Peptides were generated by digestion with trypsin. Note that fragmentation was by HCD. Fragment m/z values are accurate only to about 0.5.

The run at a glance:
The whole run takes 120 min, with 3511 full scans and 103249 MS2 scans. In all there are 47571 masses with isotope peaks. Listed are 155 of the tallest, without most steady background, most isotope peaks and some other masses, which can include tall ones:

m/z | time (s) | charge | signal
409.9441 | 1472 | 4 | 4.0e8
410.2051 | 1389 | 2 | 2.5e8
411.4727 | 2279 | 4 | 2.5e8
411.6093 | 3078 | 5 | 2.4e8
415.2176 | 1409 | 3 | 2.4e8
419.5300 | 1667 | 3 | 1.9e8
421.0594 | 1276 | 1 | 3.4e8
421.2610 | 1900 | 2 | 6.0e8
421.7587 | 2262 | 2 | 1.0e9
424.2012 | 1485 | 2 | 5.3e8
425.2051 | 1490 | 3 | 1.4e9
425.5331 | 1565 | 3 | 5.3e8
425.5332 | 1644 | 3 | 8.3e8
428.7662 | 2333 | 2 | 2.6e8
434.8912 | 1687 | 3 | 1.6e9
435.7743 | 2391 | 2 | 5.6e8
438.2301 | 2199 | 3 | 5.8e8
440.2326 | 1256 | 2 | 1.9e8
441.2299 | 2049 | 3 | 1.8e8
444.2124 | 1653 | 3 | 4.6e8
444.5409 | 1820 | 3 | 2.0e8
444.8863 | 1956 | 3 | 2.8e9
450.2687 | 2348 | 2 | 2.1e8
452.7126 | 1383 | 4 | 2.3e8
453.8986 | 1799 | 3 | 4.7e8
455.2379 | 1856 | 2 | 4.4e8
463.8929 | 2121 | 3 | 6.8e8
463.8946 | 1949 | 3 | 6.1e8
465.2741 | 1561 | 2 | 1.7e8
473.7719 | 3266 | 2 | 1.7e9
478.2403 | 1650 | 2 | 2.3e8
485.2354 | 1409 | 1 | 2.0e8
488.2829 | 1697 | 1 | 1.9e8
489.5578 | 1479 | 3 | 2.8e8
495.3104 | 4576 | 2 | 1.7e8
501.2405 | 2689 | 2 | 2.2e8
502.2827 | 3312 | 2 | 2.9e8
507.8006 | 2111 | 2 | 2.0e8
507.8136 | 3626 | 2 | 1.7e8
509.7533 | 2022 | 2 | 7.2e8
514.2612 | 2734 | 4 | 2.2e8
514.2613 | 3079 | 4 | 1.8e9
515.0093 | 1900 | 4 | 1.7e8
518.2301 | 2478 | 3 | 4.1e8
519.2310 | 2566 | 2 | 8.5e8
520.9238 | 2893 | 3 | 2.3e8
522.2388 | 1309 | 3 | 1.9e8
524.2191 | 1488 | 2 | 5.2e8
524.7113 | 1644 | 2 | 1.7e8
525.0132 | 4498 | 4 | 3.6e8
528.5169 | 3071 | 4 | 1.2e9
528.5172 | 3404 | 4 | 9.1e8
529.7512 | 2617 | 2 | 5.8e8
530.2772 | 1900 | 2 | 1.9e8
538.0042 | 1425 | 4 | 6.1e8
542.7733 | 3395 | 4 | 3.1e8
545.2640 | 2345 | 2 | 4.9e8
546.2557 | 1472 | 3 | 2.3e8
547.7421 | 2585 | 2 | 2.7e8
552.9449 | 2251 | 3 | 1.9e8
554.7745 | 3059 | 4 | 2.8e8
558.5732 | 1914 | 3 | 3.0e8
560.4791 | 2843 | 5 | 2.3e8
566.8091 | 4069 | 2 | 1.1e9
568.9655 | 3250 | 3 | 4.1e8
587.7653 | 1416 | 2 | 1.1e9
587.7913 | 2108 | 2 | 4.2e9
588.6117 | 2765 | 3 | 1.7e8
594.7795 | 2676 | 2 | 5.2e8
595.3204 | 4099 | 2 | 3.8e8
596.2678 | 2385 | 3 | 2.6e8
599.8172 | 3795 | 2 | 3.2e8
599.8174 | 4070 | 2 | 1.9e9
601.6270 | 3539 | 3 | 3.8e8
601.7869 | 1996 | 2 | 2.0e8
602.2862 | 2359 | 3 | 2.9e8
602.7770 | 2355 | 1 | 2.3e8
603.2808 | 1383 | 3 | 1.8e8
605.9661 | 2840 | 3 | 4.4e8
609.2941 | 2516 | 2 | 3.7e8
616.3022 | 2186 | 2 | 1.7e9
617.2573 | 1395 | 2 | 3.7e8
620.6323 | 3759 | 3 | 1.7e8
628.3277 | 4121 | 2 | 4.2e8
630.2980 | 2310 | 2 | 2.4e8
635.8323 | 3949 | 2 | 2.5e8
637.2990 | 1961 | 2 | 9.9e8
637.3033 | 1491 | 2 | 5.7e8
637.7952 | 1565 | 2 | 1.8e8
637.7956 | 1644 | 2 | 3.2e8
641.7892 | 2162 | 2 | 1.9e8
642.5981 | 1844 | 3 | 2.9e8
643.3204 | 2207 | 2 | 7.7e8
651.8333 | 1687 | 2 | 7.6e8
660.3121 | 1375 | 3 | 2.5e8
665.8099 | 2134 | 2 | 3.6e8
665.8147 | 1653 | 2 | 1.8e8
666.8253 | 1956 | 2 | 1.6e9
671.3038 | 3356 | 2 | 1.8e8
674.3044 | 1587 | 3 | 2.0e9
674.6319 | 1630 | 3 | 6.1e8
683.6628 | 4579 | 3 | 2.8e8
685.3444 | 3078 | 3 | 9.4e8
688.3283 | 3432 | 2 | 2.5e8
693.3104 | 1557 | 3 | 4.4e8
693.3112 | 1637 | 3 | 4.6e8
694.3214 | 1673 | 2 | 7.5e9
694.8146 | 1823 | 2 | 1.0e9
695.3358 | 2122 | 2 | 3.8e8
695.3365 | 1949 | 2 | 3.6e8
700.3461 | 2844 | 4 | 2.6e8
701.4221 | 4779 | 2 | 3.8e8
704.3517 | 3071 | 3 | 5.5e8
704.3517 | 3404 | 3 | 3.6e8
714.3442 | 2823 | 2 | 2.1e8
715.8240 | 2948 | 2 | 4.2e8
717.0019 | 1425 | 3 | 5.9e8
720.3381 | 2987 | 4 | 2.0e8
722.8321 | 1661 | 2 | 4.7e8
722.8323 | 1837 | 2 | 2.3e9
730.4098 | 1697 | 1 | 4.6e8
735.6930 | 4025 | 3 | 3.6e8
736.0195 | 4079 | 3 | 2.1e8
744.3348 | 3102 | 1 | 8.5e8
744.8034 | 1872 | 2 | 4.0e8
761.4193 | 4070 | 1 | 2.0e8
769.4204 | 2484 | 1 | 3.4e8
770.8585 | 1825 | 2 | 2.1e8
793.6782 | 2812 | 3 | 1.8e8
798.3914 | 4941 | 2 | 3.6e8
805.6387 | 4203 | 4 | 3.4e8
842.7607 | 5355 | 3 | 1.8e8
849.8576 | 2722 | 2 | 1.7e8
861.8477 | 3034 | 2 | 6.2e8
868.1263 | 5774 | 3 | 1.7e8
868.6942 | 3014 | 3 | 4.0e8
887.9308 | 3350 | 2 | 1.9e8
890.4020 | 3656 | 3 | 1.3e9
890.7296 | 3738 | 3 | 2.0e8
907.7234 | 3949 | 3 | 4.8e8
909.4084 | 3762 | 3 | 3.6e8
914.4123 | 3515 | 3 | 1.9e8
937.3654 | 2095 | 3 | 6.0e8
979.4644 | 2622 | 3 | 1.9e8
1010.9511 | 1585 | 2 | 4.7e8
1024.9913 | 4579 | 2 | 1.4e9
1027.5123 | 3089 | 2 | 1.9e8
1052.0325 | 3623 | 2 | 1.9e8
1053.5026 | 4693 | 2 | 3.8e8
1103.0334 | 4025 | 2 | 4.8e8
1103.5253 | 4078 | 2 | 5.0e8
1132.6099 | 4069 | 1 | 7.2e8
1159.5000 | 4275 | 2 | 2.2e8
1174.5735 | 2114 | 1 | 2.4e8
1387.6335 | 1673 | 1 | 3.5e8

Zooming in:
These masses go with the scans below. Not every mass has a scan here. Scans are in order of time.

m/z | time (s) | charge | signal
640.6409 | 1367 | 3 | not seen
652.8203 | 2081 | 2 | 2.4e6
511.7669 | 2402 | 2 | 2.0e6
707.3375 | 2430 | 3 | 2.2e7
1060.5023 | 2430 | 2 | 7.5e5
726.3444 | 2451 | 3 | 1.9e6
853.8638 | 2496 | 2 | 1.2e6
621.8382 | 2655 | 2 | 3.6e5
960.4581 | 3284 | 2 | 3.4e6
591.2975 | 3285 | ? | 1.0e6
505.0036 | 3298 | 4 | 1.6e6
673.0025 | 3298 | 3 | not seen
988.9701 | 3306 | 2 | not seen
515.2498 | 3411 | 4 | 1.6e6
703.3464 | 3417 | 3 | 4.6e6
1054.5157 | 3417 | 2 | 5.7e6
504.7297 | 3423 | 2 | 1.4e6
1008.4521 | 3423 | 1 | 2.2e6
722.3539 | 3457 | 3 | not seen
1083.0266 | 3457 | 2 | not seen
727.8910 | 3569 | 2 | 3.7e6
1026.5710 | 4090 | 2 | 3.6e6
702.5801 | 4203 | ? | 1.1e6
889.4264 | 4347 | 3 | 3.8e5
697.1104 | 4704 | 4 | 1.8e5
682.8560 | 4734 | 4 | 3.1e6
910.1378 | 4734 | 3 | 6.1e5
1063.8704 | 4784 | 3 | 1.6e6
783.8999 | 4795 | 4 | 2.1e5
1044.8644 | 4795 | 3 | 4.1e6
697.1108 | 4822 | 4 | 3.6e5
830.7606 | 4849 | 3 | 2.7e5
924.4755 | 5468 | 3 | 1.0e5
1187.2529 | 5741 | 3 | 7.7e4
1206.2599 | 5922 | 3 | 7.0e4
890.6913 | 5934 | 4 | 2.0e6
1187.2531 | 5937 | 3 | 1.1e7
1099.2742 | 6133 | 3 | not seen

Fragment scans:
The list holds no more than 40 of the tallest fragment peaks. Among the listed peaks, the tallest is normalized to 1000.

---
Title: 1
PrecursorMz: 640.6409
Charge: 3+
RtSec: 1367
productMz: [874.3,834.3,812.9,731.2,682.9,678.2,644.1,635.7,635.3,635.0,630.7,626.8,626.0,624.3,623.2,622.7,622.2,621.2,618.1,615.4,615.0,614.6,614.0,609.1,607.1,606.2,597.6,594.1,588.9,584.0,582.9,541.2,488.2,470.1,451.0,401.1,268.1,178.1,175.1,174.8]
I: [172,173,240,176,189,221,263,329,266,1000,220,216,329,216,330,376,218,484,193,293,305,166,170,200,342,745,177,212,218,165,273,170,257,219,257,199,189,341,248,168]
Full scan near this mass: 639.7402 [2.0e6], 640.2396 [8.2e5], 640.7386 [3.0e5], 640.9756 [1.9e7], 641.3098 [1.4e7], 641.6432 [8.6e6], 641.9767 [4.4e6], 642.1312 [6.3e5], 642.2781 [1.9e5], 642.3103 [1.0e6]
Proposed sequence: no peptide assigned

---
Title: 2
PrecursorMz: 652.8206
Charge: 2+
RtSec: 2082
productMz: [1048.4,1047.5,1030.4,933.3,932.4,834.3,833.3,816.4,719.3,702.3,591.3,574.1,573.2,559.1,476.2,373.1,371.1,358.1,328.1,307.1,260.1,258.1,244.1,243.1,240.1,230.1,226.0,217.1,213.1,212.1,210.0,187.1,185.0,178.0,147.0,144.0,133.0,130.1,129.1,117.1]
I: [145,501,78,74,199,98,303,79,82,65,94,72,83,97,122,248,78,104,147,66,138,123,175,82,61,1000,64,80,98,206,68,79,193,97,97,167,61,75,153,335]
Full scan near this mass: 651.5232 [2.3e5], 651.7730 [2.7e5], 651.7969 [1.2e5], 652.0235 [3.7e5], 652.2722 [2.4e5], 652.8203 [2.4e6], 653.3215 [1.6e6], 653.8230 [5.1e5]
Proposed sequence: [Carbamidomethyl]-SLDVNQDSELK
Conf.: 0.65
Close rivals: another sequence or form (prob. 0.35)
Labelled peaks:
| m/z | ion |
|---|---|
| 230.1 | a2 |
| 1047.5 | y9 |
| 117.1 | a1 |
| 833.3 | y7 |
| 373.1 | b3 |
| 932.4 | y8 |
| 129.1 | y1-H2O |
| 1048.4 | y9+i |
| 260.1 | y2 |
| 258.1 | b2 |
| 476.2 | y4 |
| 834.3 | y7+i |
| 147.0 | y1 |
| 591.3 | y5 |
| 573.2 | y5-H2O |
| 719.3 | y6 |
| 243.1 | y2-NH3 |
| 816.4 | y7-NH3 |
| 1030.4 | y9-NH3 |
| 371.1 | y3-H2O |
| 933.3 | y8+i |
| 702.3 | y6-NH3 |
| 240.1 | b2-H2O |

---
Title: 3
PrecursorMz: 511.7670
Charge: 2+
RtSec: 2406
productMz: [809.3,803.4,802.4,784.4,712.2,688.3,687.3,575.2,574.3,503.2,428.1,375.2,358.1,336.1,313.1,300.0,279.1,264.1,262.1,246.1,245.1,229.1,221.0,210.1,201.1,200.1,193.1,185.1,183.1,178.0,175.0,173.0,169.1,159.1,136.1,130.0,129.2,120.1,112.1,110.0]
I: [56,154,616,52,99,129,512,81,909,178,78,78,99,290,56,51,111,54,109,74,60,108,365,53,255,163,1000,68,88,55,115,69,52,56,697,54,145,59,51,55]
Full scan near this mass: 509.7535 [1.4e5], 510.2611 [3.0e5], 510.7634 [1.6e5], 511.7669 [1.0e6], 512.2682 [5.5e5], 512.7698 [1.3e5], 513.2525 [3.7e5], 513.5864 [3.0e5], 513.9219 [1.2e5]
Proposed sequence: GYDIAQISR
Conf.: 0.99
Close rivals: none found
Labelled peaks:
| m/z | ion |
|---|---|
| 193.1 | a2 |
| 574.3 | y5 |
| 136.1 | Y immonium |
| 802.4 | y7 |
| 687.3 | y6 |
| 221.0 | b2 |
| 336.1 | b3 |
| 503.2 | y4 |
| 803.4 | y7+i |
| 688.3 | y6+i |
| 175.0 | y1 |
| 262.1 | y2 |
| 358.1 | y3-NH3 |
| 575.2 | y5+i |
| 375.2 | y3 |
| 245.1 | y2-NH3 |
| 784.4 | y7-H2O |

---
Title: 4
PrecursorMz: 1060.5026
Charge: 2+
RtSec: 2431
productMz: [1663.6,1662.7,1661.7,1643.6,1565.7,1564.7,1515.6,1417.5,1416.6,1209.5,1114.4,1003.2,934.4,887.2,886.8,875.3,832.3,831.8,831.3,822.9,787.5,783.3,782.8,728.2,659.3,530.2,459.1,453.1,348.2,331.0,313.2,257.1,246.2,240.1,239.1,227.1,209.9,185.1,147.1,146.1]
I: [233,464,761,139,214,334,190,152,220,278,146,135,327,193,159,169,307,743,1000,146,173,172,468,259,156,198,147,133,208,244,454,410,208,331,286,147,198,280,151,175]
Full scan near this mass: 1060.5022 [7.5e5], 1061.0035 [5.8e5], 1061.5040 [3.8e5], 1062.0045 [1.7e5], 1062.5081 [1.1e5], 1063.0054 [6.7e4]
Proposed sequence: TTQQPPEEC[Carbamidomethyl]DFKENGLVK
Conf.: 0.99
Close rivals: none found
Labelled peaks:
| m/z | ion |
|---|---|
| 831.3 | y14²⁺ |
| 1661.7 | y14 |
| 782.8 | y13²⁺ |
| 1662.7 | y14+i |
| 313.2 | b3-H2O |
| 1564.7 | y13 |
| 934.4 | y8 |
| 185.1 | b2-H2O |
| 1209.5 | y10 |
| 331.0 | b3 |
| 1565.7 | y13+i |
| 246.2 | y2 |
| 530.2 | y5 |
| 787.5 | y7 |
| 659.3 | y6 |
| 459.1 | b4 |
| 1643.6 | y14-H2O |

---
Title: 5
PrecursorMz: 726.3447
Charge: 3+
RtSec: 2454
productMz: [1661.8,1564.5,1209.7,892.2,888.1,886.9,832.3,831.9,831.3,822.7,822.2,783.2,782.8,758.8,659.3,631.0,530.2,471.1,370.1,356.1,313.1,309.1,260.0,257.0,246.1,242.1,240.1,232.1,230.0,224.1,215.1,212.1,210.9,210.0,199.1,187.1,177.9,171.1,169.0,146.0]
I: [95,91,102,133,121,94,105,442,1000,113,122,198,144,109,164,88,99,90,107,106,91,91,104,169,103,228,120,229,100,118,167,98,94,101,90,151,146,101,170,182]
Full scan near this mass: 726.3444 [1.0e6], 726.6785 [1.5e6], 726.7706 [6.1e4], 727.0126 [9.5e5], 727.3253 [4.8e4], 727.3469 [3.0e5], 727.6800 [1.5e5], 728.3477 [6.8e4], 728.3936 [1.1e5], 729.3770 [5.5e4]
Proposed sequence: [Carbamidomethyl]-TTQQPPEEC[Carbamidomethyl]DFKENGLVK
Conf.: 0.35
Close rivals: another sequence or form (prob. 0.65)
Labelled peaks:
| m/z | ion |
|---|---|
| 831.3 | y14²⁺ |
| 232.1 | a2 |
| 242.1 | b2-H2O |
| 783.2 | y13²⁺ |
| 659.3 | y6 |
| 822.2 | b7-NH3 or y14-H2O²⁺ |
| 370.1 | b3-H2O |
| 260.0 | b2 |
| 246.1 | y2 |
| 1209.7 | y10 |
| 530.2 | y5 |
| 1661.8 | y14 |
| 886.9 | y15-NH3²⁺ or y15-H2O²⁺ |
| 1564.5 | y13 |

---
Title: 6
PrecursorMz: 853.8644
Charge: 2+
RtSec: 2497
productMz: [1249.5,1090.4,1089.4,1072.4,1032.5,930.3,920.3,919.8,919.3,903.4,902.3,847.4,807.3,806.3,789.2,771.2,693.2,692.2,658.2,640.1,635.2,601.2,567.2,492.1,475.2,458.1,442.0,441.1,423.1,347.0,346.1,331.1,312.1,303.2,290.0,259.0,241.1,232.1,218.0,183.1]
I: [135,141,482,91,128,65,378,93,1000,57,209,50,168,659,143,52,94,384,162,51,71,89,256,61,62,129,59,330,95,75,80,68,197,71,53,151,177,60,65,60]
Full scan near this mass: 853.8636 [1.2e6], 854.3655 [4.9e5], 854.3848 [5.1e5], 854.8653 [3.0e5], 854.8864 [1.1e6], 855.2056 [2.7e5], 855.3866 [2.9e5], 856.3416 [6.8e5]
Proposed sequence: QAEEC[Carbamidomethyl]GILNGC[Carbamidomethyl]ENGR
Conf.: 0.99
Close rivals: none found
Labelled peaks:
| m/z | ion |
|---|---|
| 919.3 | y8 |
| 806.3 | y7 |
| 1089.4 | y10 |
| 692.2 | y6 |
| 441.1 | b4-NH3 |
| 902.3 | y8-NH3 |
| 312.1 | b3-NH3 |
| 807.3 | y7+i |
| 658.2 | b6-NH3 |
| 789.2 | y7-NH3 |
| 1090.4 | y10+i |
| 1249.5 | y11 |
| 458.1 | b4 |
| 1032.5 | y9 |
| 693.2 | y6+i |
| 1072.4 | b10 |
| 601.2 | b5-NH3 |
| 346.1 | y3 |
| 635.2 | y5 |
| 475.2 | y4 |
| 183.1 | b2-NH3 |
| 232.1 | y2 |
| 442.0 | b4-NH3+i |
| 903.4 | y8-NH3+i |
| 771.2 | b7-NH3 |

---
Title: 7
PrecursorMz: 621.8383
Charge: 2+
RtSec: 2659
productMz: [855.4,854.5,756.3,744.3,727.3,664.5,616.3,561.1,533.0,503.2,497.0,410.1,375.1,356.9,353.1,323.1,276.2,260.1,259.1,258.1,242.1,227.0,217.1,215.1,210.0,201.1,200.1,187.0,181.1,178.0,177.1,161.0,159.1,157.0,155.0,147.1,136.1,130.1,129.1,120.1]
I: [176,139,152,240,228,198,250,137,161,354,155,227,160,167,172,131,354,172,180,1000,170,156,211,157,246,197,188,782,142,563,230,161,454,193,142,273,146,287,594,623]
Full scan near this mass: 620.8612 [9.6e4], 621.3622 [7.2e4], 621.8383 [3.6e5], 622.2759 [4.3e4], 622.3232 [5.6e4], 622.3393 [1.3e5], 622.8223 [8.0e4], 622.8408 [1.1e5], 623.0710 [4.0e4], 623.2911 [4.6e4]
Proposed sequence: DAALQQLGAVEK
Conf.: 0.99
Close rivals: none found
Labelled peaks:
| m/z | ion |
|---|---|
| 258.1 | b3 |
| 187.0 | b2 |
| 129.1 | y1-H2O |
| 159.1 | a2 |
| 276.2 | y2 |
| 503.2 | y5 |
| 147.1 | y1 |
| 616.3 | y6 |
| 744.3 | y7 |
| 727.3 | y7-NH3 |
| 855.4 | y8-NH3 |
| 353.1 | b4-H2O |
| 375.1 | y3 |

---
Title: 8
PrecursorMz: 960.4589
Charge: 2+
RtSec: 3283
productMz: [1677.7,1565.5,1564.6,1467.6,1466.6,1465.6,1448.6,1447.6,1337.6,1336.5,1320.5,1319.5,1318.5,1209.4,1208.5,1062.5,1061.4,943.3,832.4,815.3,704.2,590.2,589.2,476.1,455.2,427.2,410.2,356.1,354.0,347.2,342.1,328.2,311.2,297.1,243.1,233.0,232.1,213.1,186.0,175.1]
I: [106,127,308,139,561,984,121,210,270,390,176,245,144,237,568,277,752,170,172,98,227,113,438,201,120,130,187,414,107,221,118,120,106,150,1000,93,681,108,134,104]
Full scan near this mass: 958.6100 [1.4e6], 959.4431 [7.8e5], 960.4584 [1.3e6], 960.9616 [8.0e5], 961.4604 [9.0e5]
Proposed sequence: GGQLVEQFTQQDLEDGR
Conf.: 0.99
Close rivals: none found
Labelled peaks:
| m/z | ion |
|---|---|
| 243.1 | b3 |
| 1465.6 | y12 |
| 1061.4 | y9 |
| 232.1 | y2 |
| 1208.5 | y10 |
| 1466.6 | y12+i |
| 589.2 | y5 |
| 356.1 | b4 |
| 1336.5 | y11 |
| 1564.6 | y13 |
| 1062.5 | y9+i |
| 1337.6 | y11+i |
| 1319.5 | y11-NH3 |
| 1209.4 | y10+i |
| 704.2 | y6 |
| 347.2 | y3 |
| 1447.6 | y12-H2O |
| 476.1 | y4 |
| 1320.5 | y11-NH3+i |
| 832.4 | y7 |
| 943.3 | y8-NH3 or b9-NH3 |
| 1318.5 | y11-H2O |
| 427.2 | a5 |
| 1565.5 | y13+i |
| 455.2 | b5 |
| 328.2 | a4 |
| 590.2 | y5+i |
| 1677.7 | y14 |
| 175.1 | y1 |
| 815.3 | y7-NH3 |

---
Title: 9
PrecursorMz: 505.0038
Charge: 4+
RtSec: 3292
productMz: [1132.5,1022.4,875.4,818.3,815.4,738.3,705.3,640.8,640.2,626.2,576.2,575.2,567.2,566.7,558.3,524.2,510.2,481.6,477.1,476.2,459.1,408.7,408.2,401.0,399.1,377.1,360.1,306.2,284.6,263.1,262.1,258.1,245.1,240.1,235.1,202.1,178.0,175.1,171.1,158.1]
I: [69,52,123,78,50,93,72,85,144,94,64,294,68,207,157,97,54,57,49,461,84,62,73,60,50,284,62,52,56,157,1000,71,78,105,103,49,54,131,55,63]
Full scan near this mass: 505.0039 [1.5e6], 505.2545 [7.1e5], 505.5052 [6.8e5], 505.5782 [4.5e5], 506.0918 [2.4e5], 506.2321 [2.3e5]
Proposed sequence: KEPAHHDFLGFYVVDSR
Conf.: 0.99
Close rivals: none found
Labelled peaks:
| m/z | ion |
|---|---|
| 262.1 | y2 |
| 476.2 | y4 |
| 575.2 | y5 |
| 377.1 | y3 |
| 566.7 | b10²⁺ |
| 640.2 | b11²⁺ |
| 175.1 | y1 |
| 240.1 | b2-H2O |
| 738.3 | y6 |
| 459.1 | y4-NH3 |
| 245.1 | y2-NH3 |
| 258.1 | b2 |
| 1132.5 | b10 |
| 576.2 | y5+i |
| 158.1 | y1-NH3 |
| 360.1 | y3-NH3 |
| 178.0 | b3²⁺ |
| 815.4 | b7 |
| 477.1 | y4+i |

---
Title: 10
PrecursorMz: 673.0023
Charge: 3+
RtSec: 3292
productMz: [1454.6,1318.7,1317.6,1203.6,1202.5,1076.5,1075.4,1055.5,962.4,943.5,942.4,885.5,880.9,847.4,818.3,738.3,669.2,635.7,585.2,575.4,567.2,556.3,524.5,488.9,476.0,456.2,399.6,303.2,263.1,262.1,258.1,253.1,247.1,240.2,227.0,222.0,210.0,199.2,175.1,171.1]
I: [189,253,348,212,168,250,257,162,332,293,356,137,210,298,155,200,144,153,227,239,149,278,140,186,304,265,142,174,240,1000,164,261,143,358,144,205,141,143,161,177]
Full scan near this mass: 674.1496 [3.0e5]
Same neutral mass as scan 9, at another charge and at about the same time. Recurring here: scan 9's b2, y1, y2, y4, y5 and y6.
Proposed sequence: KEPAHHDFLGFYVVDSR
Conf.: 0.99
Close rivals: none found
Labelled peaks:
| m/z | ion |
|---|---|
| 262.1 | y2 |
| 240.2 | b2-H2O |
| 942.4 | y8 |
| 1317.6 | y11 |
| 962.4 | b8 |
| 476.0 | y4 |
| 1075.4 | b9 |
| 1318.7 | y11+i |
| 575.4 | y5 |
| 880.9 | y15²⁺ |
| 738.3 | y6 |
| 1454.6 | y12 |
| 1202.5 | y10 |
| 258.1 | b2 |
| 1055.5 | y9 |
| 175.1 | y1 |
| 567.2 | b10²⁺ |
| 885.5 | y7 |

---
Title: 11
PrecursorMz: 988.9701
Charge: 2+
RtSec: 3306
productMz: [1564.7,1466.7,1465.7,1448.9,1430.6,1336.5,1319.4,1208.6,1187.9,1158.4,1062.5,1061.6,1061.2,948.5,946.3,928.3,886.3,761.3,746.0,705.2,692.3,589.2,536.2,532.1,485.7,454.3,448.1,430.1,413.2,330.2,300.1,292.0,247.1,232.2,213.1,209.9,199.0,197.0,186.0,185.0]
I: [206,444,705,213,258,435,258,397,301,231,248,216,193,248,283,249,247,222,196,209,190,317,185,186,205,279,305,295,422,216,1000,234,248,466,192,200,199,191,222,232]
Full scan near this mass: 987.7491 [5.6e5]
Compared with scan 8, this peptide measures about 57.02 Da heavier. The peaks in common include scan 8's y2, y5, y9, y10, y11, y12 and y13. Shifted by that mass: that scan's b3 to 300.1, b4 to 413.2.
Proposed sequence: [Carbamidomethyl]-GGQLVEQFTQQDLEDGR
Conf.: 0.70
Close rivals: another sequence or form (prob. 0.30)
Labelled peaks:
| m/z | ion |
|---|---|
| 300.1 | b3 |
| 1465.7 | y12 |
| 232.2 | y2 |
| 1466.7 | y12+i |
| 1336.5 | y11 |
| 413.2 | b4 |
| 1208.6 | y10 |
| 589.2 | y5 |
| 1319.4 | y11-NH3 |
| 330.2 | y3-NH3 |
| 1061.6 | y9 |
| 1564.7 | y13 |

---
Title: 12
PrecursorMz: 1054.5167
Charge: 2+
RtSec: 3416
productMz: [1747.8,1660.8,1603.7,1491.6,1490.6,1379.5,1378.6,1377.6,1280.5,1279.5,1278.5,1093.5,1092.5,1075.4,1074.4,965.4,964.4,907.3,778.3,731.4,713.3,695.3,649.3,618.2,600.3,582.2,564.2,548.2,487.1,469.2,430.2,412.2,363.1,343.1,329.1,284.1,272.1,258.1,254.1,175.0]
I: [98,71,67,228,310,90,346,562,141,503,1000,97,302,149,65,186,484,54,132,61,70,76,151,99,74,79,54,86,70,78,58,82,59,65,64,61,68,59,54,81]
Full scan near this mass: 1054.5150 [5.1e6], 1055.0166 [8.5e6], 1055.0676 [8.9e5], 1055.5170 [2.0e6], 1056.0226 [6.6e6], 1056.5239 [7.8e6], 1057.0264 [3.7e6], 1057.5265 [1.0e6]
Proposed sequence: TSTASGLLVWQGEETGQSTR
Conf.: 0.99
Close rivals: none found
Labelled peaks:
| m/z | ion |
|---|---|
| 1278.5 | y11 |
| 1377.6 | y12 |
| 1279.5 | y11+i |
| 964.4 | y9 |
| 1378.6 | y12+i |
| 1490.6 | y13 |
| 1092.5 | y10 |
| 1491.6 | y13+i |
| 965.4 | y9+i |
| 649.3 | y6 |
| 1075.4 | y10-NH3 |
| 778.3 | y7 |
| 618.2 | b7 |
| 1747.8 | y16 |
| 1093.5 | y10+i |
| 548.2 | y5 |
| 175.0 | y1 |
| 600.3 | b7-H2O |
| 1660.8 | y15 |
| 487.1 | b6-H2O |
| 713.3 | b8-H2O |
| 272.1 | b3-H2O |
| 1603.7 | y14 |
| 343.1 | b4-H2O |
| 1074.4 | y10-H2O |
| 731.4 | b8 |
| 258.1 | y2-H2O |
| 363.1 | y3 |
| 430.2 | b5-H2O |
| 907.3 | y8 |

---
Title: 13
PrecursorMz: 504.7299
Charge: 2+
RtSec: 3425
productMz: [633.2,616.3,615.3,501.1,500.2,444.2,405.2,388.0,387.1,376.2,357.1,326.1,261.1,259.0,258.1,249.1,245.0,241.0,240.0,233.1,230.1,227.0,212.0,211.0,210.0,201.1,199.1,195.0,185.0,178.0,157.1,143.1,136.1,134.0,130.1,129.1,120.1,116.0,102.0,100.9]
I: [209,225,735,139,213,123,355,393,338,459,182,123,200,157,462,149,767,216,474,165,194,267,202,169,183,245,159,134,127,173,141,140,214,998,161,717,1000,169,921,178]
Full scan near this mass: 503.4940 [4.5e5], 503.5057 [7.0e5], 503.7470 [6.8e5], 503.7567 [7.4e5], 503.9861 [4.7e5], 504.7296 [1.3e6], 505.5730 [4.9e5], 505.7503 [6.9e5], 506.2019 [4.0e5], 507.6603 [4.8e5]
Proposed sequence: QEFLDIED
Conf.: 0.98
Close rivals: none found
Labelled peaks:
| m/z | ion |
|---|---|
| 120.1 | F immonium |
| 134.0 | y1 |
| 615.3 | b5-H2O |
| 240.0 | b2-H2O |
| 258.1 | b2 |
| 376.2 | y3 |
| 388.0 | b3-NH3 |
| 405.2 | b3 |
| 387.1 | b3-H2O |
| 500.2 | b4-H2O |
| 633.2 | b5 |
| 230.1 | a2 |
| 100.9 | a1 |
| 116.0 | y1-H2O |

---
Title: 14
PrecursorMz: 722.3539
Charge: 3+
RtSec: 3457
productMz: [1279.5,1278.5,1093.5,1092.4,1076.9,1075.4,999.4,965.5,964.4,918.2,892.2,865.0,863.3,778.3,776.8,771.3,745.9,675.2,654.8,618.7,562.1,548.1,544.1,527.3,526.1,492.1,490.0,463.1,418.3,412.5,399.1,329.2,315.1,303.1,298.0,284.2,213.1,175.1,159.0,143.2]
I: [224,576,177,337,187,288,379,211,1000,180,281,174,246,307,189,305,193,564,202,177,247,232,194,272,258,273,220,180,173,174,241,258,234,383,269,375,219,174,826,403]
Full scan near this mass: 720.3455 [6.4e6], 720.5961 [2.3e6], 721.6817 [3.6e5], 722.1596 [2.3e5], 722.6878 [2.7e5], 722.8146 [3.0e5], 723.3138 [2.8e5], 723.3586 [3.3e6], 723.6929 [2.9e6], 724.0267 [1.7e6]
Compared with scan 12, this peptide measures about 57.02 Da heavier. Shared peaks include scan 12's y1, y5, y7, y9, y10 and y11. Shifted by that mass: that scan's b7 to 675.2.
Proposed sequence: [Carbamidomethyl]-TSTASGLLVWQGEETGQSTR
Conf.: 0.75
Close rivals: another sequence or form (prob. 0.25)
Labelled peaks:
| m/z | ion |
|---|---|
| 964.4 | y9 |
| 1278.5 | y11 |
| 675.2 | b7 |
| 1092.4 | y10 |
| 778.3 | y7 |
| 1075.4 | y10-NH3 |
| 562.1 | b6 |
| 548.1 | y5 |
| 1279.5 | y11+i |
| 965.5 | y9+i |
| 544.1 | b6-H2O |
| 745.9 | y13²⁺ |
| 1093.5 | y10+i |
| 175.1 | y1 |

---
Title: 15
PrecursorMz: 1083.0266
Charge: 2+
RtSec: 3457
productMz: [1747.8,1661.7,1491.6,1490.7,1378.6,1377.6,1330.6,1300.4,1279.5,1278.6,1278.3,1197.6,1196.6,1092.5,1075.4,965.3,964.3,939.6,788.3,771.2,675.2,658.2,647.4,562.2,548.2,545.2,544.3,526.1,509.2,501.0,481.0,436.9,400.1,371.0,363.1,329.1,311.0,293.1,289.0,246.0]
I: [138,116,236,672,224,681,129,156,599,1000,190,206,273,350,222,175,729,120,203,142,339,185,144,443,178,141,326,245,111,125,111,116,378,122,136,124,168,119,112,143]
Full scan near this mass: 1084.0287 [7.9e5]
Proposed sequence: [Carbamidomethyl]-TSTASGLLVWQGEETGQSTR
Conf.: 0.45
Close rivals: another sequence or form (prob. 0.55)
Labelled peaks:
| m/z | ion |
|---|---|
| 1278.6 | y11 |
| 964.3 | y9 |
| 1377.6 | y12 |
| 1490.7 | y13 |
| 1279.5 | y11+i |
| 562.2 | b6 |
| 400.1 | b4-H2O |
| 1092.5 | y10 |
| 675.2 | b7 |
| 544.3 | b6-H2O |
| 1491.6 | y13+i |
| 1378.6 | y12+i |
| 1075.4 | y10-NH3 |
| 788.3 | b8 |
| 658.2 | b7-NH3 |
| 548.2 | y5 |
| 965.3 | y9+i |
| 647.4 | a7 |
| 246.0 | b2 |
| 545.2 | b6-H2O+i |
| 1747.8 | y16 |
| 363.1 | y3 |
| 329.1 | b3-H2O |

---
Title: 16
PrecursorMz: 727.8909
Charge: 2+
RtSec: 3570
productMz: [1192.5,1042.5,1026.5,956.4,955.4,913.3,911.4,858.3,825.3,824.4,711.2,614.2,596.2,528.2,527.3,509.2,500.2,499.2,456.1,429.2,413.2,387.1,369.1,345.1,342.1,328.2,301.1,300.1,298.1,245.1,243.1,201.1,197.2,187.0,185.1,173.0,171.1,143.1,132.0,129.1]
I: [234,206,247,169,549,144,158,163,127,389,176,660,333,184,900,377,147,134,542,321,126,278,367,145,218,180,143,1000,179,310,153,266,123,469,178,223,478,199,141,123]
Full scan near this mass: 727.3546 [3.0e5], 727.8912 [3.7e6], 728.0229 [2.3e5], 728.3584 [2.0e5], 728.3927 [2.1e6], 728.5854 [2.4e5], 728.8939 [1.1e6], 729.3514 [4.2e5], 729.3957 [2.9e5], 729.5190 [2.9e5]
Proposed sequence: IGELSPDDKAPSIL
Conf.: 0.99
Close rivals: none found
Labelled peaks:
| m/z | ion |
|---|---|
| 300.1 | b3 |
| 955.4 | y9 |
| 171.1 | b2 |
| 429.2 | y4 |
| 245.1 | y2 |
| 1026.5 | b10 |
| 1192.5 | b12-H2O |
| 1042.5 | y10 |
| 143.1 | a2 |
| 956.4 | y9+i |
| 858.3 | y8 |
| 500.2 | y5 or b5 |
| 132.0 | y1 |
| 413.2 | b4 |

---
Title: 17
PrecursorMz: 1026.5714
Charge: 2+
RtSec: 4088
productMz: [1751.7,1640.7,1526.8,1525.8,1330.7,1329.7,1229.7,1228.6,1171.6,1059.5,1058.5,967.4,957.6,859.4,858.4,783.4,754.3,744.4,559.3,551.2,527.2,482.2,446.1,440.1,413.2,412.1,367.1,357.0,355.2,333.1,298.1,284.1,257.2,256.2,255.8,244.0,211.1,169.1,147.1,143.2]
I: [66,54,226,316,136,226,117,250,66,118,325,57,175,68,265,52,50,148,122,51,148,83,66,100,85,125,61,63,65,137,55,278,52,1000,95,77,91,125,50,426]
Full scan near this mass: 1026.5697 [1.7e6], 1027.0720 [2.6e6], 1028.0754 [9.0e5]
Proposed sequence: [Carbamidomethyl]-LIQDPVTGLTVNGQIIGEK
Conf.: 0.70
Close rivals: another sequence or form (prob. 0.30)
Labelled peaks:
| m/z | ion |
|---|---|
| 256.2 | a2 |
| 143.2 | a1 |
| 1058.5 | y10 |
| 1525.8 | y15 |
| 284.1 | b2 |
| 858.4 | y8 |
| 1228.6 | y12 |
| 1526.8 | y15+i |
| 1329.7 | y13 |
| 957.6 | y9 |
| 527.2 | b4 |
| 744.4 | y7 |
| 333.1 | y3 |
| 1330.7 | y13+i |
| 412.1 | b3 |
| 559.3 | y5 |
| 1059.5 | y10+i |
| 1229.7 | y12+i |
| 859.4 | y8+i |
| 446.1 | y4 |
| 1751.7 | y17-NH3 |
| 1171.6 | y11 |
| 1640.7 | y16 |
| 147.1 | y1 |
| 754.3 | y15-H2O²⁺ |

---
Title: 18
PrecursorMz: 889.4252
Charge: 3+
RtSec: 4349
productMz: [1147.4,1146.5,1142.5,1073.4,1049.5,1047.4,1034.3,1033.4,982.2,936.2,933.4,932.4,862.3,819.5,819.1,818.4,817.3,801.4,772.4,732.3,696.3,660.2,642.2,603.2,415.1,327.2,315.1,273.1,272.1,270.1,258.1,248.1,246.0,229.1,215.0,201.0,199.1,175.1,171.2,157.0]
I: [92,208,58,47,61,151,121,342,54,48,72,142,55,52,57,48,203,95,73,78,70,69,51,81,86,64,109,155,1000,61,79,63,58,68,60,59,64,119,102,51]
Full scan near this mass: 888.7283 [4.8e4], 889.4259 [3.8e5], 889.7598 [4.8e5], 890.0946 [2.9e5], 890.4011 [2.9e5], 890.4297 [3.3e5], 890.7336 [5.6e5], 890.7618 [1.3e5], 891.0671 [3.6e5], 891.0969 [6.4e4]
Proposed sequence: VVQEFESVELSC[Carbamidomethyl]IITDSQTNDPR
Conf.: 0.99
Close rivals: none found
Labelled peaks:
| m/z | ion |
|---|---|
| 272.1 | y2 |
| 1033.4 | y9 |
| 1146.5 | y10 |
| 817.3 | y7 |
| 1047.4 | b9 |
| 932.4 | y8 |
| 1034.3 | y9+i |
| 175.1 | y1 |
| 171.2 | a2 |
| 801.4 | b7-H2O or y14-H2O²⁺ |
| 1147.4 | y10+i |
| 603.2 | b5 |
| 732.3 | b6 |
| 933.4 | y8+i |
| 199.1 | b2 |
| 327.2 | b3 |
| 1142.5 | b10-H2O |
| 157.0 | y1-H2O |
| 818.4 | y7+i |

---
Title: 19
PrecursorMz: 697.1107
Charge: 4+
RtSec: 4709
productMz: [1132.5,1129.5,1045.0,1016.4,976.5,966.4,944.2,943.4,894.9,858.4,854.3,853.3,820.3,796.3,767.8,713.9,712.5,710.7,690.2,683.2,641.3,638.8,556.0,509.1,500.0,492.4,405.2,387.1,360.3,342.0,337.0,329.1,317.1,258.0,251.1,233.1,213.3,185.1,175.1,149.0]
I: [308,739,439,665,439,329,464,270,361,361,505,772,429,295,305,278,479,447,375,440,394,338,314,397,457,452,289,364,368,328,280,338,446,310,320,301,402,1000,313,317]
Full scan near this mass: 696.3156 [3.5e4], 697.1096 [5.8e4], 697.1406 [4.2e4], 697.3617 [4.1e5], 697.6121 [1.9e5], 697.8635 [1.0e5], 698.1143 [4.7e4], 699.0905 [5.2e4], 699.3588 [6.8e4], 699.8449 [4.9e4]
Proposed sequence: VLVSGLEPSTSYEFFLYGLH[Carbamidomethyl]EGKR
Conf.: 0.30
Close rivals: VLVSGLEPSTSYEFFLYGLHE[Carbamidomethyl]GKR (prob. 0.05); another sequence or form (prob. 0.65)
Labelled peaks, taking the likeliest candidate:
| m/z | ion |
|---|---|
| 185.1 | a2 |
| 853.3 | y7 |
| 1129.5 | y9 |
| 1016.4 | y8 |
| 854.3 | y7+i |
| 683.2 | y5 |
| 360.3 | y3 |
| 858.4 | y13²⁺ |
| 175.1 | y1 |
| 796.3 | y6 |
| 943.4 | y15-H2O²⁺ |

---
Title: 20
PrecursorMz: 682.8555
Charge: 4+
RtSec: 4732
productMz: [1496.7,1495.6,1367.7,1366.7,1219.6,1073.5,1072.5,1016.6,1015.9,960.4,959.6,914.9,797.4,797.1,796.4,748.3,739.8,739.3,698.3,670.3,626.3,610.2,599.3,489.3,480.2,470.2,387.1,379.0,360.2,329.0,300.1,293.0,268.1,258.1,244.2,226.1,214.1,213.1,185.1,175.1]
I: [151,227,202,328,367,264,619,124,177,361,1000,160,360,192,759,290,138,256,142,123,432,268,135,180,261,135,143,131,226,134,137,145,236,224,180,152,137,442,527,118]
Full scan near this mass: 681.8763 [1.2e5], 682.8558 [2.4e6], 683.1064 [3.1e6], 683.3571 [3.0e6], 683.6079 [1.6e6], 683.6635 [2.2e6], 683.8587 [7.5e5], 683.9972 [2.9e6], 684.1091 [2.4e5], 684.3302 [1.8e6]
Proposed sequence: VLVSGLEPSTSYEFFLYGLHEGKR
Conf.: 0.99
Close rivals: none found
Labelled peaks:
| m/z | ion |
|---|---|
| 959.6 | y8 |
| 796.4 | y7 |
| 1072.5 | y9 |
| 185.1 | a2 |
| 213.1 | b2 |
| 626.3 | y5 |
| 1219.6 | y10 |
| 960.4 | y8+i |
| 1366.7 | y11 |
| 748.3 | y12²⁺ |
| 1073.5 | y9+i |
| 480.2 | y8²⁺ |
| 739.3 | y6 |
| 1495.6 | y12 |
| 360.2 | y3 |
| 1367.7 | y11+i |
| 489.3 | y4 |
| 1015.9 | y17²⁺ |
| 914.9 | y15-H2O²⁺ |
| 1496.7 | y12+i |
| 698.3 | b7 |
| 670.3 | a7 |
| 175.1 | y1 |

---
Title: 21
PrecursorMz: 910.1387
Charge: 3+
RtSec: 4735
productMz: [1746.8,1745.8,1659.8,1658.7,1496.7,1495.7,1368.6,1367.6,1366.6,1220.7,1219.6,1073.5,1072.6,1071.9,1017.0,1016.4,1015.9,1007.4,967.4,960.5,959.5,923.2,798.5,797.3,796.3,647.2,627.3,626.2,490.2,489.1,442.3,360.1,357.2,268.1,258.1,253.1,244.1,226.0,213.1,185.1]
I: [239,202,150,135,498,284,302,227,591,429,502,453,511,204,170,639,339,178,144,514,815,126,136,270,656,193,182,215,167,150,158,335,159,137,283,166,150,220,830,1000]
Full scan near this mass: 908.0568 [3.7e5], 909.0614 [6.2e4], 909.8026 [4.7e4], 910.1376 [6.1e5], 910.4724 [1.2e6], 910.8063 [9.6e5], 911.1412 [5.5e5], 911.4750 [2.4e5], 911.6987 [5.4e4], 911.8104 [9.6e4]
The same neutral mass as scan 20, in a different charge state and at about the same time. The peaks in common include that scan's y4, y5, y7, y8, y9, y10, y11 and y12.
Proposed sequence: VLVSGLEPSTSYEFFLYGLHEGKR
Conf.: 0.99
Close rivals: none found
Labelled peaks:
| m/z | ion |
|---|---|
| 185.1 | a2 |
| 213.1 | b2 |
| 959.5 | y8 |
| 796.3 | y7 |
| 1016.4 | y17²⁺ |
| 1366.6 | y11 |
| 960.5 | y8+i |
| 1072.6 | y9 |
| 1219.6 | y10 |
| 1220.7 | y10+i |
| 360.1 | y3 |
| 1495.7 | y12 |
| 797.3 | y7+i |
| 1746.8 | y14+i |
| 1367.6 | y11+i |
| 626.2 | y5 |
| 1071.9 | y18-NH3²⁺ or y18-H2O²⁺ |
| 1745.8 | y14 |
| 1007.4 | y17-NH3²⁺ or y17-H2O²⁺ |
| 489.1 | y4 |
| 1659.8 | y13+i |
| 967.4 | y16²⁺ or b17²⁺ |
| 1658.7 | y13 |

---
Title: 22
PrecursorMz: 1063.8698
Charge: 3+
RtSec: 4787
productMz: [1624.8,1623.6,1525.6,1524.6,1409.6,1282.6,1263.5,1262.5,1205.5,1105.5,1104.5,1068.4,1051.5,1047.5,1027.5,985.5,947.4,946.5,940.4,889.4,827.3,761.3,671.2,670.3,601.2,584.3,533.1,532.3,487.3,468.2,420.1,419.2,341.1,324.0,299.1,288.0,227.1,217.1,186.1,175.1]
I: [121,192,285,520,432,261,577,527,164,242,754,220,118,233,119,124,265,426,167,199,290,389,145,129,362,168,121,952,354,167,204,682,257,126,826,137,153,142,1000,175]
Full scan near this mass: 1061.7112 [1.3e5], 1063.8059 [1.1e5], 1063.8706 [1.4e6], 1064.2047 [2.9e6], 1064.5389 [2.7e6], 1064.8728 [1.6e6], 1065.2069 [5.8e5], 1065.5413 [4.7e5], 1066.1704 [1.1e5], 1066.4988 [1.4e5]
Proposed sequence: ANLLSPFGK[Carbamidomethyl]NPELQVDFGTGTGQGGDIPFR
Conf.: 0.45
Close rivals: ANLLSPFGKNPE[Carbamidomethyl]LQVDFGTGTGQGGDIPFR (prob. 0.20); another sequence or form (prob. 0.35)
Labelled peaks, taking the likeliest candidate:
| m/z | ion |
|---|---|
| 186.1 | b2 |
| 532.3 | y4 |
| 299.1 | b3 |
| 1104.5 | y11 |
| 419.2 | y3 |
| 1262.5 | y13 |
| 1524.6 | y15 |
| 1409.6 | y14 |
| 946.5 | y9 |
| 761.3 | y7 |
| 1525.6 | y15+i |
| 947.4 | y9+i |
| 1105.5 | y11+i |
| 1047.5 | y10 |
| 420.1 | y3+i |
| 889.4 | y8 |
| 1623.6 | y16 |
| 175.1 | y1 |
| 1205.5 | y12 |
| 324.0 | y5²⁺ |
| 985.5 | b9 |
| 533.1 | y4+i |

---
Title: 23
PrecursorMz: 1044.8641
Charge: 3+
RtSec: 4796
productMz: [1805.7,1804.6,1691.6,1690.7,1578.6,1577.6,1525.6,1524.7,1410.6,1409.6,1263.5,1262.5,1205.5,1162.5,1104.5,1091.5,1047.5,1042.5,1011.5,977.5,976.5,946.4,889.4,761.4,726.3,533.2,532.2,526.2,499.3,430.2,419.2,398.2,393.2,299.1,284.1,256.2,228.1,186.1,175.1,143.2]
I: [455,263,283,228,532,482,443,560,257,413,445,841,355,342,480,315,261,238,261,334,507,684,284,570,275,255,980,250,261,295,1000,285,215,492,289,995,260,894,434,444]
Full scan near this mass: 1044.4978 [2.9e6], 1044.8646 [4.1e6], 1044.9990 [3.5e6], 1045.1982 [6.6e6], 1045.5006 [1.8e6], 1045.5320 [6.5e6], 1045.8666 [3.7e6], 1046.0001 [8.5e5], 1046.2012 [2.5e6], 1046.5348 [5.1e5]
Proposed sequence: ANLLSPFGKNPELQVDFGTGTGQGGDIPFR
Conf.: 0.99
Close rivals: none found
Labelled peaks:
| m/z | ion |
|---|---|
| 419.2 | y3 |
| 532.2 | y4 |
| 186.1 | b2 |
| 1262.5 | y13 |
| 946.4 | y9 |
| 761.4 | y7 |
| 1524.7 | y15 |
| 299.1 | b3 |
| 1104.5 | y11 |
| 1263.5 | y13+i |
| 1525.6 | y15+i |
| 175.1 | y1 |
| 1409.6 | y14 |
| 1205.5 | y12 |
| 889.4 | y8 |
| 726.3 | b7-NH3 |
| 499.3 | b5 |
| 1047.5 | y10 |
| 1410.6 | y14+i |
| 533.2 | y4+i |
| 1042.5 | b10 |

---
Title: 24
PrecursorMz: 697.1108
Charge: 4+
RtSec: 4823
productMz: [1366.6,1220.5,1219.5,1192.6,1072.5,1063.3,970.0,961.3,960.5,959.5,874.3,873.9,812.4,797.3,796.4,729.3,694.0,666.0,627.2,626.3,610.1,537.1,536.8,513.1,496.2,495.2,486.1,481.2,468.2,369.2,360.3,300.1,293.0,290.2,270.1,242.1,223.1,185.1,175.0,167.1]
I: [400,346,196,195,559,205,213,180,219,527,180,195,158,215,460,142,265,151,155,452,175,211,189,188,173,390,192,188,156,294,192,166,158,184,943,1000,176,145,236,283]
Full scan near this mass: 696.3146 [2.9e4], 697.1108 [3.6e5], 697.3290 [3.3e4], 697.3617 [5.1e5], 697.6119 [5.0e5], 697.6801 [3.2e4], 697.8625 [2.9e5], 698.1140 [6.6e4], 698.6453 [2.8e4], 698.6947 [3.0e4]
Compared with scan 21, this peptide measures about 57.02 Da heavier. Shared peaks include that scan's y3, y7, y8, y9, y10 and y11. Moved by the same mass: that scan's b2 to 270.1.
Proposed sequence: [Carbamidomethyl]-VLVSGLEPSTSYEFFLYGLHEGKR
Conf.: 0.75
Close rivals: another sequence or form (prob. 0.25)
Labelled peaks:
| m/z | ion |
|---|---|
| 242.1 | a2 |
| 270.1 | b2 |
| 1072.5 | y9 |
| 959.5 | y8 |
| 796.4 | y7 |
| 626.3 | y5 or b6 |
| 1366.6 | y11 |
| 495.2 | b5-H2O |
| 369.2 | b3 |
| 175.0 | y1 |
| 960.5 | y8+i |
| 797.3 | y7+i |
| 1219.5 | y10 |
| 873.9 | y14²⁺ |
| 360.3 | y3 |
| 536.8 | y9²⁺ |
| 513.1 | b5 |
| 496.2 | b5-H2O+i |
| 185.1 | b3²⁺ |

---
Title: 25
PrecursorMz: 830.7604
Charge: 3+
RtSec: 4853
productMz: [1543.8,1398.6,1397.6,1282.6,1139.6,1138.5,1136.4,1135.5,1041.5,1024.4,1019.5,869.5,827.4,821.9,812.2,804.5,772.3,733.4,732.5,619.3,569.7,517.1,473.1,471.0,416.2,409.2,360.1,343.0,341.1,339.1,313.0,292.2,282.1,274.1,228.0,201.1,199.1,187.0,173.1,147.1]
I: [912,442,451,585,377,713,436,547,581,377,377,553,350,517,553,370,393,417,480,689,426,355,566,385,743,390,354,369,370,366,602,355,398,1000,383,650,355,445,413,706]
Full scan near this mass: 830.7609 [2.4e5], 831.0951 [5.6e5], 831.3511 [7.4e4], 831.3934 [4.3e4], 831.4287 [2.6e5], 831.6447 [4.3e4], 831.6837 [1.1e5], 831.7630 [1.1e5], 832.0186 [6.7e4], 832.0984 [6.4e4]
Proposed sequence: GSEGLGFSIVGGFGSPHGDLPIYVK
Conf.: 0.90
Close rivals: none found
Labelled peaks:
| m/z | ion |
|---|---|
| 274.1 | b3 |
| 1543.8 | y15 |
| 1138.5 | y10 |
| 147.1 | y1 |
| 619.3 | y5 |
| 1282.6 | y12 |
| 1041.5 | y9 |
| 821.9 | y16²⁺ |
| 732.5 | y6 |
| 772.3 | y15²⁺ |
| 409.2 | y3 |
| 1024.4 | y20²⁺ |
| 1139.6 | y10+i |

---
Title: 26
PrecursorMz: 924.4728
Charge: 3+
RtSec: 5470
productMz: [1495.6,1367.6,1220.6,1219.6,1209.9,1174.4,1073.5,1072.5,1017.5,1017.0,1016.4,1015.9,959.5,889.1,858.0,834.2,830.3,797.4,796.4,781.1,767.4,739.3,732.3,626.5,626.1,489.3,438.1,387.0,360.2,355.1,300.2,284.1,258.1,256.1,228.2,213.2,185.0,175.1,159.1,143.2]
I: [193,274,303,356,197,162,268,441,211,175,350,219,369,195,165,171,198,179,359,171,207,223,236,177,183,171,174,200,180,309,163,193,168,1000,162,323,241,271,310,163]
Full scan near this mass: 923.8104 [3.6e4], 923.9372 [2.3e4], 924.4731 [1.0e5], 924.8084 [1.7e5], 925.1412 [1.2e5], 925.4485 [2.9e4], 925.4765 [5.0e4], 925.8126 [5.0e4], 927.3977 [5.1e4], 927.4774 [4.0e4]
Relative to scan 21, this peptide measures about 43.00 Da heavier. Shared peaks include scan 21's y4, y5, y7, y8, y9, y10, y12 and y17²⁺. Shifted by that mass: scan 21's b2 to 256.1.
Proposed sequence: [Carbamyl]-VLVSGLEPSTSYEFFLYGLHEGKR
Conf.: 0.85
Close rivals: another sequence or form (prob. 0.15)
Labelled peaks:
| m/z | ion |
|---|---|
| 256.1 | b2 |
| 1072.5 | y9 |
| 959.5 | y8 |
| 796.4 | y7 |
| 1219.6 | y10 |
| 1016.4 | y17²⁺ |
| 355.1 | b3 |
| 1220.6 | y10+i |
| 175.1 | y1 |
| 739.3 | y6 |
| 830.3 | y13²⁺ |
| 1495.6 | y12 |
| 626.1 | y5 |
| 360.2 | y3 |
| 797.4 | y7+i |
| 489.3 | y4 |
| 228.2 | a2 |

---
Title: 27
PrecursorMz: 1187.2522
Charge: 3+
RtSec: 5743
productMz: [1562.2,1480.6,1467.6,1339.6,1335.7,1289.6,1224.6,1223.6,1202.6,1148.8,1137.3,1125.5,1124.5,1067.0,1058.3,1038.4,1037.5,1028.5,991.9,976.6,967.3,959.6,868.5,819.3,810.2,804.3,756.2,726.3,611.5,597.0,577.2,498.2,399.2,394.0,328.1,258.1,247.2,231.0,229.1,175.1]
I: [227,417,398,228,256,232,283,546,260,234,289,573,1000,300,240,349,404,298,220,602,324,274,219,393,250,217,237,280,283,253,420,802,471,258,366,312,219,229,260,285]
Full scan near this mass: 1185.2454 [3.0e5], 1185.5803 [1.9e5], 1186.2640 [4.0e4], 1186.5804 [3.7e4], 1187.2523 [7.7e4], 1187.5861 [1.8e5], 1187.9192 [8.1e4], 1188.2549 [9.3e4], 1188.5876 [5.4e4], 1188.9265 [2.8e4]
Proposed sequence: DVLAVIEKPTGSEQPAGC[Carbamidomethyl]LENQVSAFLEEIC[Carbamidomethyl]R
Conf.: 0.90
Close rivals: none found
Labelled peaks:
| m/z | ion |
|---|---|
| 1124.5 | y9 |
| 498.2 | b5 |
| 1125.5 | y9+i |
| 1223.6 | y10 |
| 399.2 | b4 |
| 577.2 | y4 |
| 1037.5 | y8 |
| 1467.6 | b14 |
| 819.3 | y6 |
| 328.1 | b3 |
| 175.1 | y1 |
| 1224.6 | y10+i |
| 1339.6 | b13 |
| 868.5 | b8 |

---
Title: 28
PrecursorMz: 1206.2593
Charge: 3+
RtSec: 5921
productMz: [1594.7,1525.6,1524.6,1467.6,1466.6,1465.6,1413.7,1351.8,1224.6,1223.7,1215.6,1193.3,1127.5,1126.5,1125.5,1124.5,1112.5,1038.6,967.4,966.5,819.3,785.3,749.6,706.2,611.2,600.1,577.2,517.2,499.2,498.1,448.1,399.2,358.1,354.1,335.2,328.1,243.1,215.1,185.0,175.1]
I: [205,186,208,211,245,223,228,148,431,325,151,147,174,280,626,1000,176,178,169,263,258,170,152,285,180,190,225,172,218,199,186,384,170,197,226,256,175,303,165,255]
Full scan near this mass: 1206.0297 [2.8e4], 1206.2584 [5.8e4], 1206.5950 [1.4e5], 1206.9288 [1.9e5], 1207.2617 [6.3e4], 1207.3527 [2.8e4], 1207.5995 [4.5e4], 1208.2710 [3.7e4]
Proposed sequence: DVLAVIEKPTGSE[Carbamidomethyl]QPAGC[Carbamidomethyl]LENQVSAFLEEIC[Carbamidomethyl]R
Conf.: 0.20
Close rivals: DVLAVIE[Carbamidomethyl]KPTGSEQPAGC[Carbamidomethyl]LENQVSAFLEEIC[Carbamidomethyl]R (prob. 0.20); DVLAVIEK[Carbamidomethyl]PTGSEQPAGC[Carbamidomethyl]LENQVSAFLEEIC[Carbamidomethyl]R (prob. 0.20); DVLAVIEKPTGSEQPAGC[Carbamidomethyl]LE[Carbamidomethyl]NQVSAFLEEIC[Carbamidomethyl]R (prob. 0.05); another sequence or form (prob. 0.35)
Labelled peaks, taking the likeliest candidate:
| m/z | ion |
|---|---|
| 1124.5 | y9 |
| 1125.5 | y9+i |
| 399.2 | b4 |
| 1223.7 | y10 |
| 215.1 | b2 |
| 706.2 | y5 |
| 966.5 | y7 |
| 819.3 | y6 |
| 328.1 | b3 |
| 175.1 | y1 |
| 1466.6 | y12+i |
| 335.2 | y2 |
| 577.2 | y4 |
| 1465.6 | y12 |
| 1594.7 | y13 |
| 448.1 | y3 |
| 611.2 | b6 |
| 1038.6 | a10 or y18-NH3²⁺ |
| 967.4 | y7+i |
| 1351.8 | y11 |

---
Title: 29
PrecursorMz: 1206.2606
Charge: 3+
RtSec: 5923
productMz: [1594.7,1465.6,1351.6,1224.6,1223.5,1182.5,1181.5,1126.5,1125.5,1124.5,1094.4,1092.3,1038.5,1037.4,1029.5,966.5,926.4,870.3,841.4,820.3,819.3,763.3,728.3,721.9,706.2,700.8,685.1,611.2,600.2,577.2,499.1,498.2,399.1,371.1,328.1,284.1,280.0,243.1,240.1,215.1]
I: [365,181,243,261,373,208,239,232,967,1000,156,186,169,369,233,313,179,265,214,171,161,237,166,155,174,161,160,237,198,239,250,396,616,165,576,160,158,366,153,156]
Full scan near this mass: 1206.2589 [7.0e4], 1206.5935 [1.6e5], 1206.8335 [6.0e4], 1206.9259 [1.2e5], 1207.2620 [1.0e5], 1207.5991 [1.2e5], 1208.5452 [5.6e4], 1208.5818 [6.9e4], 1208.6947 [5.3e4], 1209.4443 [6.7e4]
Proposed sequence: DVLAVIEKPTGSE[Carbamidomethyl]QPAGC[Carbamidomethyl]LENQVSAFLEEIC[Carbamidomethyl]R
Conf.: 0.25
Close rivals: DVLAVIE[Carbamidomethyl]KPTGSEQPAGC[Carbamidomethyl]LENQVSAFLEEIC[Carbamidomethyl]R (prob. 0.25); DVLAVIEK[Carbamidomethyl]PTGSEQPAGC[Carbamidomethyl]LENQVSAFLEEIC[Carbamidomethyl]R (prob. 0.20); another sequence or form (prob. 0.30)
Labelled peaks, taking the likeliest candidate:
| m/z | ion |
|---|---|
| 1124.5 | y9 |
| 399.1 | b4 |
| 328.1 | b3 |
| 498.2 | b5 |
| 1223.5 | y10 |
| 1037.4 | y8 |
| 1594.7 | y13 |
| 966.5 | y7 |
| 1224.6 | y10+i |
| 1351.6 | y11 |
| 577.2 | y4 |
| 611.2 | b6 |
| 763.3 | b14²⁺ |
| 1465.6 | y12 |
| 706.2 | y5 |
| 1038.5 | y8+i |
| 371.1 | a4 or b7²⁺ |
| 819.3 | y6 |
| 215.1 | b2 |

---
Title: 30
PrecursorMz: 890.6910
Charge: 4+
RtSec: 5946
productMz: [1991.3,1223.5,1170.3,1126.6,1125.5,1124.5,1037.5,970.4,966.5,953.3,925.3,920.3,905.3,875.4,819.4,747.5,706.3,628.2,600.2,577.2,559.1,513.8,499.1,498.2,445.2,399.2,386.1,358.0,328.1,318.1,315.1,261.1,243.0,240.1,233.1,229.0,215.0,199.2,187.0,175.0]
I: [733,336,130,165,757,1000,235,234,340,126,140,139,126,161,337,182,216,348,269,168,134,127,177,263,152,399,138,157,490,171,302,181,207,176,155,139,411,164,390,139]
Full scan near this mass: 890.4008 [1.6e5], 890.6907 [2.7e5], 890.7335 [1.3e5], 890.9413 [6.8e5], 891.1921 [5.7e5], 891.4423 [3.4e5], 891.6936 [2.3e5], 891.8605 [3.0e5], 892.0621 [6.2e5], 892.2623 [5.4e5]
The same neutral mass as scan 27, at another charge, but 3 min later. The peaks in common include that scan's b4, b5, y1, y4, y6, y8, y9 and y10.
Proposed sequence: DVLAVIEKPTGSEQPAGC[Carbamidomethyl]LENQVSAFLEEIC[Carbamidomethyl]R
Conf.: 0.90
Close rivals: none found
Labelled peaks:
| m/z | ion |
|---|---|
| 1124.5 | y9 |
| 1125.5 | y9+i |
| 328.1 | b3 |
| 215.0 | b2 |
| 399.2 | b4 |
| 187.0 | a2 |
| 966.5 | y7 |
| 819.4 | y6 |
| 1223.5 | y10 |
| 498.2 | b5 |
| 1037.5 | y8 |
| 706.3 | y5 |
| 318.1 | y2-NH3 |
| 577.2 | y4 |
| 175.0 | y1 |
| 559.1 | y4-H2O |

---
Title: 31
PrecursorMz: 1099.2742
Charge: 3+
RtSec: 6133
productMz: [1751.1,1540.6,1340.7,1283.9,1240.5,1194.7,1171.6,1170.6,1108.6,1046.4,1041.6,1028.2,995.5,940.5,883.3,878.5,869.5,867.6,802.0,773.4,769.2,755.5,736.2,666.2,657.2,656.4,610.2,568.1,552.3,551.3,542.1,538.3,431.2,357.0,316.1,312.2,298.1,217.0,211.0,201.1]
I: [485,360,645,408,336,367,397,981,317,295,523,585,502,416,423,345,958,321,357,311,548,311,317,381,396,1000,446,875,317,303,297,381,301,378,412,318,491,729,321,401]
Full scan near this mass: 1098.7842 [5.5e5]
Proposed sequence: no peptide assigned

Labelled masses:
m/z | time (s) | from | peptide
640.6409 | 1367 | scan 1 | unknown
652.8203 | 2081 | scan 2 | [Carbamidomethyl]-SLDVNQDSELK (uncertain)
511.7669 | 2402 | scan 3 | GYDIAQISR
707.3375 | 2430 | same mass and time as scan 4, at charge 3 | TTQQPPEEC[Carbamidomethyl]DFKENGLVK
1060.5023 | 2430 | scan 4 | TTQQPPEEC[Carbamidomethyl]DFKENGLVK
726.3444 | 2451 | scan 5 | [Carbamidomethyl]-TTQQPPEEC[Carbamidomethyl]DFKENGLVK (only a guess)
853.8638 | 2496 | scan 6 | QAEEC[Carbamidomethyl]GILNGC[Carbamidomethyl]ENGR
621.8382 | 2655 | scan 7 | DAALQQLGAVEK
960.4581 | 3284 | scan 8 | GGQLVEQFTQQDLEDGR
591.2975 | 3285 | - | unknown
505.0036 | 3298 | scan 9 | KEPAHHDFLGFYVVDSR
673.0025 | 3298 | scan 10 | KEPAHHDFLGFYVVDSR
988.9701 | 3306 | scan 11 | [Carbamidomethyl]-GGQLVEQFTQQDLEDGR (uncertain)
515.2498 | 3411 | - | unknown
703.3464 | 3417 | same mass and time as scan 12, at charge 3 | TSTASGLLVWQGEETGQSTR
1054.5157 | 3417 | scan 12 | TSTASGLLVWQGEETGQSTR
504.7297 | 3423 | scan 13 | QEFLDIED
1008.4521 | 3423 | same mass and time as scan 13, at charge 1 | QEFLDIED
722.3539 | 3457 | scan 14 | [Carbamidomethyl]-TSTASGLLVWQGEETGQSTR (uncertain)
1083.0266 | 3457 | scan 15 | [Carbamidomethyl]-TSTASGLLVWQGEETGQSTR (only a guess)
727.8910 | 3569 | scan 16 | IGELSPDDKAPSIL
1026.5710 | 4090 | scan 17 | [Carbamidomethyl]-LIQDPVTGLTVNGQIIGEK (uncertain)
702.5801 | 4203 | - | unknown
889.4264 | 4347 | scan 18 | VVQEFESVELSC[Carbamidomethyl]IITDSQTNDPR
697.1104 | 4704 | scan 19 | VLVSGLEPSTSYEFFLYGLH[Carbamidomethyl]EGKR (only a guess)
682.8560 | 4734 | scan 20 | VLVSGLEPSTSYEFFLYGLHEGKR
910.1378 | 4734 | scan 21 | VLVSGLEPSTSYEFFLYGLHEGKR
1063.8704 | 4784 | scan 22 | ANLLSPFGK[Carbamidomethyl]NPELQVDFGTGTGQGGDIPFR (only a guess)
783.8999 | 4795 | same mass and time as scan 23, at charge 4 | ANLLSPFGKNPELQVDFGTGTGQGGDIPFR
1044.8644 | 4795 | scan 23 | ANLLSPFGKNPELQVDFGTGTGQGGDIPFR
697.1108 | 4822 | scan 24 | [Carbamidomethyl]-VLVSGLEPSTSYEFFLYGLHEGKR (uncertain)
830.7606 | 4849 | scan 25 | GSEGLGFSIVGGFGSPHGDLPIYVK
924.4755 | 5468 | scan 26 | [Carbamyl]-VLVSGLEPSTSYEFFLYGLHEGKR
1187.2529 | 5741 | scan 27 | DVLAVIEKPTGSEQPAGC[Carbamidomethyl]LENQVSAFLEEIC[Carbamidomethyl]R
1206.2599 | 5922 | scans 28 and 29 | DVLAVIEKPTGSE[Carbamidomethyl]QPAGC[Carbamidomethyl]LENQVSAFLEEIC[Carbamidomethyl]R (only a guess)
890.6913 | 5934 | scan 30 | DVLAVIEKPTGSEQPAGC[Carbamidomethyl]LENQVSAFLEEIC[Carbamidomethyl]R
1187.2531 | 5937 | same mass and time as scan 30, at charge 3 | DVLAVIEKPTGSEQPAGC[Carbamidomethyl]LENQVSAFLEEIC[Carbamidomethyl]R
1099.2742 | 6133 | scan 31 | unknown